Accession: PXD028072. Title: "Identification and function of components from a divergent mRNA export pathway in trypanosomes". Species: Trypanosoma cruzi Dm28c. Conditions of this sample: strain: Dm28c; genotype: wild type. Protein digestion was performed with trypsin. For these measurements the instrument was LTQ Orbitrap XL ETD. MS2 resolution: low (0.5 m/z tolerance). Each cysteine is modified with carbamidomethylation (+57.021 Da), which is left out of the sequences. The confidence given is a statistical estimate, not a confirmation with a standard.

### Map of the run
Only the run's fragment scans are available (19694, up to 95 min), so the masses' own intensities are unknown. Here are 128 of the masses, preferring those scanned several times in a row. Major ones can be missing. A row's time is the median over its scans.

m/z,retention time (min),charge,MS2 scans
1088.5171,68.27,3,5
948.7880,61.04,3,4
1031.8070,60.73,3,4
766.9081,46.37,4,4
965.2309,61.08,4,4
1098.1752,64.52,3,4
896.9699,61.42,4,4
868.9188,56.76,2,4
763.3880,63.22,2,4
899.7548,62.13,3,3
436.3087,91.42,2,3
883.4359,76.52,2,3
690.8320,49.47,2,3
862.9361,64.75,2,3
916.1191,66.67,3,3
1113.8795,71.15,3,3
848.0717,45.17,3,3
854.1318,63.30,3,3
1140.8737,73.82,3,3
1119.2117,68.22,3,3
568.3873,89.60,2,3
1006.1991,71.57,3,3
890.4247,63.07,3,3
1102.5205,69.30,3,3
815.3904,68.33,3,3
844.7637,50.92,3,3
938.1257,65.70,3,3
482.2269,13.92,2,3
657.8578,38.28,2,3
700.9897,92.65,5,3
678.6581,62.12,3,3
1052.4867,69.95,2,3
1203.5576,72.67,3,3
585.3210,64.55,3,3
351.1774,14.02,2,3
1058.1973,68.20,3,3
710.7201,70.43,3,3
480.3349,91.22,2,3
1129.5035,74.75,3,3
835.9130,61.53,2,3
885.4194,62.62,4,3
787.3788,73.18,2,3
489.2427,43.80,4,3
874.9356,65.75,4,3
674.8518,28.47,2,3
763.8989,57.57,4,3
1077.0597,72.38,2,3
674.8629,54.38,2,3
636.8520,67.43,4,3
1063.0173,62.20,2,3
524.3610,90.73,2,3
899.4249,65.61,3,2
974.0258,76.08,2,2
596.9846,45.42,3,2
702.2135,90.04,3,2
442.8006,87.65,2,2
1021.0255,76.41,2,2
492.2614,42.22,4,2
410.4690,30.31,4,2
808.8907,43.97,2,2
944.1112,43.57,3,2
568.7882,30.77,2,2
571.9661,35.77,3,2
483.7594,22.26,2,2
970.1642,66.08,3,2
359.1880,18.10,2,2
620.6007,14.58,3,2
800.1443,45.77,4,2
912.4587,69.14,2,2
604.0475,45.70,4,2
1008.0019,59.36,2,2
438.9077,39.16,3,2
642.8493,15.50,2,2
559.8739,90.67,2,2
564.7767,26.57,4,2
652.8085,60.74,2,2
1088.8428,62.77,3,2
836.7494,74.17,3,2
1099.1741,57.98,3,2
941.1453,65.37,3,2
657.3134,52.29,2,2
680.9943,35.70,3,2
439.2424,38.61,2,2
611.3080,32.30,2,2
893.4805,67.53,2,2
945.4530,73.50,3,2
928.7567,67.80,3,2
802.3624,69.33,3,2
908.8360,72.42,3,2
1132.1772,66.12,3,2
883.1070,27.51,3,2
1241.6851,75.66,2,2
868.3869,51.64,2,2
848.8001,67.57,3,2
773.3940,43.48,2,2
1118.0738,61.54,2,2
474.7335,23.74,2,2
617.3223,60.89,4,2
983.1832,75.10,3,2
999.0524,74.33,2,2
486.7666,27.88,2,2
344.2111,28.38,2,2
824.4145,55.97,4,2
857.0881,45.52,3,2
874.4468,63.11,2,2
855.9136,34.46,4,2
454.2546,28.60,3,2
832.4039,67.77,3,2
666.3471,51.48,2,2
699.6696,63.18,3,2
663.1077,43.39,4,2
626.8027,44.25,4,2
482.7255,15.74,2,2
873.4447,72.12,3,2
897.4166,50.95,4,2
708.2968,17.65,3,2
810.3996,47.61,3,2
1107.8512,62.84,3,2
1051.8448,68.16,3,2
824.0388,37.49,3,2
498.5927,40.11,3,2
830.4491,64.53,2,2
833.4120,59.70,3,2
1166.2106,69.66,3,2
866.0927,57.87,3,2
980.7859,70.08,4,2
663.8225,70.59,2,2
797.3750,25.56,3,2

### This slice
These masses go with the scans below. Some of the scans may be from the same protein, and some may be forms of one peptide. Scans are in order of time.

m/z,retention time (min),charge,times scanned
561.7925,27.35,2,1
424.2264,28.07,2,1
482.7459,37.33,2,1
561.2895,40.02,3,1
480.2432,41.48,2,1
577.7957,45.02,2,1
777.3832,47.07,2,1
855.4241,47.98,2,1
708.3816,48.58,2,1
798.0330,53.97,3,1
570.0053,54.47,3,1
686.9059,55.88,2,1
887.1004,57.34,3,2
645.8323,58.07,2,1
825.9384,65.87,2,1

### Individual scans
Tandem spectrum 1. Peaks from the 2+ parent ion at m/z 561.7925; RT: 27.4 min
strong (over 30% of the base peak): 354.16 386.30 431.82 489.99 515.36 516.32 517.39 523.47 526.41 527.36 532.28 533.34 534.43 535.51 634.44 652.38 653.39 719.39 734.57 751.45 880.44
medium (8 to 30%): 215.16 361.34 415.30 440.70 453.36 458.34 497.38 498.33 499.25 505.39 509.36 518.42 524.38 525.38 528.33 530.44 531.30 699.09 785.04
Leading candidate: EIEVEHPAAK
Confidence in the match: 0.99
Protein: CCT-theta (TCDM_05987, V5BD32)
Peaks accounted for: 215.16: a2, 354.16: b3-18, 386.30: y4, 440.70: y8^2+, 453.36: b4-18 or b8^2+, 497.38: y9^2+, 523.47: y5, 524.38: y5 M+1, 652.38: y6, 653.39: y6 M+1, 719.39: b6-18, 751.45: y7, 880.44: y8

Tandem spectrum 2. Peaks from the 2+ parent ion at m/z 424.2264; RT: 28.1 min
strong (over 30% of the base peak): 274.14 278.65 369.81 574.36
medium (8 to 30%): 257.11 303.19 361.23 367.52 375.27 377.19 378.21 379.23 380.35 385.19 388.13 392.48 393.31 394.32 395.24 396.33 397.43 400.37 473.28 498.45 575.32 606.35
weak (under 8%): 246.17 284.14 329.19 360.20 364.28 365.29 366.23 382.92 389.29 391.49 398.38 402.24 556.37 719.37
Leading candidate: LCTAVGAR
Confidence in the match: 0.99
Protein: CCT-theta (TCDM_05987, V5BD32)
Peaks accounted for: 274.14: b2, 278.65: y6-18^2+, 303.19: y3, 375.27: b3, 385.19: y4-17, 402.24: y4, 473.28: y5, 556.37: y6-18, 574.36: y6, 575.32: y6 M+1

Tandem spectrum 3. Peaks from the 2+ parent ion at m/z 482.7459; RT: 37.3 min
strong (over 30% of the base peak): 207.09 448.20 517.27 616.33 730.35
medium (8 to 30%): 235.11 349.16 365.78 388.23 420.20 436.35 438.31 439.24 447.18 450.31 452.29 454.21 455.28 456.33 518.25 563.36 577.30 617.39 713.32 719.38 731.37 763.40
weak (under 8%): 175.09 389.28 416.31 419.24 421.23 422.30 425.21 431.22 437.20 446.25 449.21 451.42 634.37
Leading candidate: SFNVENVR
Confidence in the match: 0.99
Protein: CCT-theta (TCDM_05987, V5BD32)
Peaks accounted for: 175.09: y1, 207.09: a2, 235.11: b2, 349.16: b3, 365.78: y6^2+, 388.23: y3, 389.28: y3 M+1, 420.20: a4, 431.22: b4-17, 448.20: b4, 449.21: b4 M+1, 517.27: y4, 518.25: y4 M+1, 577.30: b5, 616.33: y5, 617.39: y5 M+1, 713.32: y6-17, 730.35: y6, 731.37: y6 M+1

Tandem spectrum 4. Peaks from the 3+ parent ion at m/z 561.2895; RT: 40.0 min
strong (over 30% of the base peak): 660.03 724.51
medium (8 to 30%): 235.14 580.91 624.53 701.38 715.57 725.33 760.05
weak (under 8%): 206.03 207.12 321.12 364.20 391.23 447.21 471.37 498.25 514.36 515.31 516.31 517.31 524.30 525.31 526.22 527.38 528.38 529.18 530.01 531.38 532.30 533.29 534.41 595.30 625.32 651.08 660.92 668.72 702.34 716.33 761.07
Leading candidate: YAEASPGLDQYAIRK
Confidence in the match: 0.99
Protein: CCT-theta (TCDM_05987, V5BD32)
Peaks accounted for: 207.12: a2, 235.14: b2, 364.20: b3, 447.21: y7^2+, 532.30: y9^2+, 580.91: y10^2+, 624.53: y11^2+, 660.03: y12^2+, 715.57: y13-18^2+, 724.51: y13^2+

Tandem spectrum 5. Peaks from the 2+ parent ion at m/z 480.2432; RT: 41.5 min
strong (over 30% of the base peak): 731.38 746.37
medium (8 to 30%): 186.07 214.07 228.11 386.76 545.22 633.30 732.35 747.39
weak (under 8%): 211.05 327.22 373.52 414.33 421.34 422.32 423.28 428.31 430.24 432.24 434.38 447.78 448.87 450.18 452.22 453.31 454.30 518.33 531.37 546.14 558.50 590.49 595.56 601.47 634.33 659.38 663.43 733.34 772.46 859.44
Leading candidate: NVLDDVER
Confidence in the match: 0.98
Protein: CCT-theta (TCDM_05987, V5BD32)
Peaks accounted for: 186.07: a2, 214.07: b2, 327.22: b3, 518.33: y4, 633.30: y5, 634.33: y5 M+1, 746.37: y6, 747.39: y6 M+1

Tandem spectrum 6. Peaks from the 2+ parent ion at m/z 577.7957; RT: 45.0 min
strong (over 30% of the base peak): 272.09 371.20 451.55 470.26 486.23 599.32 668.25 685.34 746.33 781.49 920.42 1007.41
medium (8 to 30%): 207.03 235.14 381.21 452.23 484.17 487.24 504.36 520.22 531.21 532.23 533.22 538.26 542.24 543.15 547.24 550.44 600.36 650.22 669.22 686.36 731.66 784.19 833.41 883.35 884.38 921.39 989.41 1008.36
Leading candidate: YASSFEVVPR
Confidence in the match: 0.99
Protein: CCT-theta (TCDM_05987, V5BD32)
Peaks accounted for: 207.03: a2, 235.14: b2, 272.09: y2, 371.20: y3, 381.21: a4, 452.23: y4-18, 470.26: y4, 538.26: b5-18, 599.32: y5, 600.36: y5 M+1, 685.34: b6, 686.36: b6 M+1, 746.33: y6, 784.19: b7, 833.41: y7, 883.35: b8, 920.42: y8, 921.39: y8 M+1

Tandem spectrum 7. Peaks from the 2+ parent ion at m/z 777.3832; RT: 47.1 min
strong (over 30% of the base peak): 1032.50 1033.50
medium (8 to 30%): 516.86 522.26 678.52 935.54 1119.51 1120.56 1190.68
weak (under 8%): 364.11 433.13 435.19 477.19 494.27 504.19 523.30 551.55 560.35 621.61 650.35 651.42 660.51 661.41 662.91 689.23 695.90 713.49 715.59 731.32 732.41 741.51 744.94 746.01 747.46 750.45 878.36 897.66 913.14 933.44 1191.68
Relative to scan 4, this peptide measures about 128.09 Da lighter. The peaks in common include scan 4's b3. Shifted by that mass, divided by the ion's charge: scan 4's y10^2+ to 516.86 (y9^2+ here), y11^2+ to 560.35 (y10^2+ here), y13^2+ to 660.51 (y12^2+ here).
Leading candidate: YAEASPGLDQYAIR
Confidence in the match: 0.99
Protein: CCT-theta (TCDM_05987, V5BD32)
Peaks accounted for: 364.11: b3, 435.19: b4, 494.27: a5, 516.86: y9^2+, 522.26: y4 or b5, 560.35: y10^2+, 650.35: y5, 660.51: y12^2+, 695.90: y13^2+, 747.46: y6-18, 878.36: y7, 935.54: y8, 1032.50: y9, 1033.50: y9 M+1, 1119.51: y10, 1120.56: y10 M+1, 1190.68: y11, 1191.68: y11 M+1

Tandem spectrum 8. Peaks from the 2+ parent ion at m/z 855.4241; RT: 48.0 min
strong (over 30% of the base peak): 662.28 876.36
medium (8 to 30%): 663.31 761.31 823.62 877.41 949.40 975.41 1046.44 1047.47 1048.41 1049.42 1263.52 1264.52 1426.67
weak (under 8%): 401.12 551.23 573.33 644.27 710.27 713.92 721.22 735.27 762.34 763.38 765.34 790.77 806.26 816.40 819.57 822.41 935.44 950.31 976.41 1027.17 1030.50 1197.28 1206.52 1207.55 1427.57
Leading candidate: IAVYGCAVDVPSTETK
Confidence in the match: 0.99
Protein: CCT-theta (TCDM_05987, V5BD32)
Peaks accounted for: 644.27: y6-18, 662.28: y6, 663.31: y6 M+1, 713.92: y13^2+, 735.27: b7, 761.31: y7, 762.34: y7 M+1, 763.38: y14^2+, 806.26: a8, 816.40: b8-18, 876.36: y8, 877.41: y8 M+1, 949.40: b9, 950.31: b9 M+1, 975.41: y9, 976.41: y9 M+1, 1030.50: b10-18, 1046.44: y10, 1047.47: y10 M+1, 1048.41: b10, 1049.42: b10 M+1, 1206.52: y11, 1207.55: y11 M+1, 1263.52: y12, 1264.52: y12 M+1, 1426.67: y13, 1427.57: y13 M+1

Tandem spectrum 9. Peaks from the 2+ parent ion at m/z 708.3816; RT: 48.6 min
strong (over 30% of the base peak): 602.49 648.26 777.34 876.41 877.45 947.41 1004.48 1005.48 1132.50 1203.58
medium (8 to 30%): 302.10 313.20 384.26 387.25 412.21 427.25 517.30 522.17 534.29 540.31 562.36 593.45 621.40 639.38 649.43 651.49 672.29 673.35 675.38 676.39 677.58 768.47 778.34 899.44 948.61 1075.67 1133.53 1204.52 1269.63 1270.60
Leading candidate: LVAGAGAVEMELQK
Confidence in the match: 0.99
Protein: CCT-theta (TCDM_05987, V5BD32)
Peaks accounted for: 313.20: a4, 384.26: a5, 412.21: b5, 517.30: y4, 540.31: b7, 593.45: y12-18^2+, 602.49: y12^2+, 621.40: b8-18, 639.38: b8, 648.26: y5, 649.43: y5 M+1, 768.47: b9, 777.34: y6, 778.34: y6 M+1, 876.41: y7, 877.45: y7 M+1, 899.44: b10, 947.41: y8, 948.61: y8 M+1, 1004.48: y9, 1005.48: y9 M+1, 1075.67: y10, 1132.50: y11, 1133.53: y11 M+1, 1203.58: y12, 1204.52: y12 M+1, 1269.63: b13, 1270.60: b13 M+1

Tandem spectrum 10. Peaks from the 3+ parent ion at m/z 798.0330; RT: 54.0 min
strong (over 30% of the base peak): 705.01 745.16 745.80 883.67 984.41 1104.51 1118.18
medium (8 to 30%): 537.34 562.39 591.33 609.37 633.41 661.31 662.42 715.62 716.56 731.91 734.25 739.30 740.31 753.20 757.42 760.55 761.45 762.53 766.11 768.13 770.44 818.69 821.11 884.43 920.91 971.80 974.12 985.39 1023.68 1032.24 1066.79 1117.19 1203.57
Leading candidate: LDTPTVEDIGSCDNVDVSDVGGK
Confidence in the match: 0.90
Protein: CCT-theta (TCDM_05987, V5BD32)
Peaks accounted for: 562.39: y6, 609.37: b6-18, 661.31: y7, 705.01: y14^2+, 761.45: y15^2+, 883.67: y17^2+, 984.41: b9, 985.39: b9 M+1, 1032.24: y20^2+, 1066.79: b20^2+, 1104.51: y11

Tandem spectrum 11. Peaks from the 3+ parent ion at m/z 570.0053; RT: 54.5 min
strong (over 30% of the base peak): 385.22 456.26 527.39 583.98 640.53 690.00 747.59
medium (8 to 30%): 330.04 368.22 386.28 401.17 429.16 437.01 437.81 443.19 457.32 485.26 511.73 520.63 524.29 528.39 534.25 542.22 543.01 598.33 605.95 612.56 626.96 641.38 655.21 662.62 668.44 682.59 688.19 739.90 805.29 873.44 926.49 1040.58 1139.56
Leading candidate: VDDVLLKEQVLAPIR
Confidence in the match: 0.99
Protein: CCT-theta (TCDM_05987, V5BD32)
Peaks accounted for: 330.04: b3, 368.22: y3-17, 385.22: y3, 386.28: y3 M+1, 401.17: a4, 429.16: b4, 456.26: y4, 457.32: y4 M+1, 511.73: b9-18^2+, 520.63: b9^2+, 524.29: b5-18, 527.39: y9^2+, 542.22: b5, 583.98: y10^2+, 626.96: b11^2+, 640.53: y11^2+, 655.21: b6, 662.62: b12^2+, 668.44: y6, 690.00: y12^2+, 747.59: y13^2+, 805.29: y14^2+, 1040.58: b9, 1139.56: b10

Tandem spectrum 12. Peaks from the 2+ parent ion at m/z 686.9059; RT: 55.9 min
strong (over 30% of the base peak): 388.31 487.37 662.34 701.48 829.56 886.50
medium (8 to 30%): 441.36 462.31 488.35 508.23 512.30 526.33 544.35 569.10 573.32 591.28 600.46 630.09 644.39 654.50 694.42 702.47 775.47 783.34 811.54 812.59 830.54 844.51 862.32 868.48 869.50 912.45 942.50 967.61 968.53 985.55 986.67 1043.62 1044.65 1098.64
Leading candidate: SLETLQTLVIQK
Confidence in the match: 0.99
Protein: CCT-theta (TCDM_05987, V5BD32)
Peaks accounted for: 388.31: y3, 487.37: y4, 488.35: y4 M+1, 526.33: b5-18, 544.35: b5, 600.46: y5, 644.39: a6, 701.48: y6, 702.47: y6 M+1, 811.54: y7-18, 829.56: y7, 830.54: y7 M+1, 868.48: b8-18, 886.50: b8, 942.50: y8, 967.61: b9-18, 985.55: b9, 986.67: b9 M+1, 1043.62: y9, 1044.65: y9 M+1, 1098.64: b10

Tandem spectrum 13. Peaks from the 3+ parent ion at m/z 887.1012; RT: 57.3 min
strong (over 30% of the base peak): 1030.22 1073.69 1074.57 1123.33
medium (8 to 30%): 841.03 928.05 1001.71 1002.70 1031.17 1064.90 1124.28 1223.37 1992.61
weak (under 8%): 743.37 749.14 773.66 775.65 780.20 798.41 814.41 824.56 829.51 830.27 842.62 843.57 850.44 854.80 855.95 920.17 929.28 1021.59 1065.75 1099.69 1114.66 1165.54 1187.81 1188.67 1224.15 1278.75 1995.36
Leading candidate: TLAEVSGFNGTDVVTQLEVDHNADK
Confidence in the match: 0.90
Protein: CCT-theta (TCDM_05987, V5BD32)
Peaks accounted for: 749.14: y21^3+, 798.41: y7, 842.62: y15^2+, 928.05: y17^2+, 1001.71: y18^2+, 1030.22: y19^2+, 1064.90: y20-18^2+ or y20-17^2+, 1073.69: y20^2+, 1123.33: y21^2+, 1187.81: y22^2+, 1223.37: y23^2+

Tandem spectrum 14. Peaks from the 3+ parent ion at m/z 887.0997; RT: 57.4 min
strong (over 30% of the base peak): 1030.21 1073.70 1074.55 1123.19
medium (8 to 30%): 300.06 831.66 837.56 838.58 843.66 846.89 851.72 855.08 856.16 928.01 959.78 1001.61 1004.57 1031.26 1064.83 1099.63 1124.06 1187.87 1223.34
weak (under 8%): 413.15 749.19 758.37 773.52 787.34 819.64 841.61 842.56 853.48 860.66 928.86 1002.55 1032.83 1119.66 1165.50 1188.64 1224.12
Same precursor as scan 13 and at about the same time. Recurring here: that scan's y17^2+, y18^2+, y19^2+, y20^2+, y21^2+, y21^3+, y22^2+ and y23^2+.
Leading candidate: TLAEVSGFNGTDVVTQLEVDHNADK
Confidence in the match: 0.90
Protein: CCT-theta (TCDM_05987, V5BD32)
Peaks accounted for: 749.19: y21^3+, 787.34: b8-18, 853.48: y24^3+, 928.01: y17^2+, 1001.61: y18^2+, 1030.21: y19^2+, 1073.70: y20^2+, 1123.19: y21^2+, 1187.87: y22^2+, 1223.34: y23^2+

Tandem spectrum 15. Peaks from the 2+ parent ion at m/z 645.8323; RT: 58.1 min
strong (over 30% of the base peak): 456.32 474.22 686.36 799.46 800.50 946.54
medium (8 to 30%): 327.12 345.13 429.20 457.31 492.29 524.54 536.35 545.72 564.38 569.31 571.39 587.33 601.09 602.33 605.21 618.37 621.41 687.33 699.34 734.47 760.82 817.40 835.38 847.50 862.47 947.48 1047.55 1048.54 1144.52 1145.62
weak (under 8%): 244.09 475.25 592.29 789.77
Leading candidate: DGATFLDDPVIK
Confidence in the match: 0.99
Protein: CCT-theta (TCDM_05987, V5BD32)
Peaks accounted for: 244.09: b3, 327.12: b4-18, 345.13: b4, 456.32: y4, 457.31: y4 M+1, 474.22: b5-18 or y8^2+, 492.29: b5, 524.54: y9^2+, 571.39: y5, 587.33: b6-18, 605.21: b6, 686.36: y6, 687.33: y6 M+1, 799.46: y7, 800.50: y7 M+1, 817.40: b8-18, 835.38: b8, 946.54: y8, 947.48: y8 M+1, 1047.55: y9, 1048.54: y9 M+1, 1144.52: b11, 1145.62: b11 M+1

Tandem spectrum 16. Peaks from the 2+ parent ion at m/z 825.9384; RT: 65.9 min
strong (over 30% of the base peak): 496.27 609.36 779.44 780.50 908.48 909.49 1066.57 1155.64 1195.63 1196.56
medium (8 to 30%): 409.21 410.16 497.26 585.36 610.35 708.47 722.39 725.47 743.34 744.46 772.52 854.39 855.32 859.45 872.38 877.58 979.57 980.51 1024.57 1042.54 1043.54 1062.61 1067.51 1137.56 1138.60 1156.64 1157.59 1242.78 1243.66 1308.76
Leading candidate: GTALIESAEGLISFSR
Confidence in the match: 0.99
Protein: CCT-theta (TCDM_05987, V5BD32)
Peaks accounted for: 409.21: y3, 496.27: y4, 497.26: y4 M+1, 585.36: b6, 609.36: y5, 610.35: y5 M+1, 722.39: y6, 725.47: b8-18, 743.34: b8, 779.44: y7, 780.50: y7 M+1, 854.39: b9-18, 855.32: b9-18 M+1, 872.38: b9, 908.48: y8, 909.49: y8 M+1, 979.57: y9, 1024.57: b11-18, 1042.54: b11, 1043.54: b11 M+1, 1066.57: y10, 1067.51: y10 M+1, 1137.56: b12-18, 1138.60: b12-18 M+1, 1155.64: b12, 1156.64: b12 M+1, 1195.63: y11, 1196.56: y11 M+1, 1242.78: b13, 1243.66: b13 M+1, 1308.76: y12

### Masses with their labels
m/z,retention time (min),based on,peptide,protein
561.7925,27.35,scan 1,EIEVEHPAAK,CCT-theta (V5BD32)
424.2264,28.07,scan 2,LCTAVGAR,CCT-theta (V5BD32)
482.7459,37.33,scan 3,SFNVENVR,CCT-theta (V5BD32)
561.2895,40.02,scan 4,YAEASPGLDQYAIRK,CCT-theta (V5BD32)
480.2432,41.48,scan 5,NVLDDVER,CCT-theta (V5BD32)
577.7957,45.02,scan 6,YASSFEVVPR,CCT-theta (V5BD32)
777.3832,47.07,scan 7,YAEASPGLDQYAIR,CCT-theta (V5BD32)
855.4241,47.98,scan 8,IAVYGCAVDVPSTETK,CCT-theta (V5BD32)
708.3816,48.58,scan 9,LVAGAGAVEMELQK,CCT-theta (V5BD32)
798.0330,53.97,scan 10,LDTPTVEDIGSCDNVDVSDVGGK,CCT-theta (V5BD32)
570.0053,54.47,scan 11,VDDVLLKEQVLAPIR,CCT-theta (V5BD32)
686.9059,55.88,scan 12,SLETLQTLVIQK,CCT-theta (V5BD32)
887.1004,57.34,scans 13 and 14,TLAEVSGFNGTDVVTQLEVDHNADK,CCT-theta (V5BD32)
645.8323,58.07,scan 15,DGATFLDDPVIK,CCT-theta (V5BD32)
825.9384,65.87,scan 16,GTALIESAEGLISFSR,CCT-theta (V5BD32)

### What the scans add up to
- Scans 1, 2, 3, 4, 5, 6, 7, 8, 9, 10, 11, 12, 13, 14, 15 and 16: 15 peptides of CCT-theta (TCDM_05987, V5BD32). These scans cover residues 14-25, 69-78, 133-159, 191-198, 234-265, 319-326, 331-353, 378-385, 403-416 and 421-470 of its 537 residues.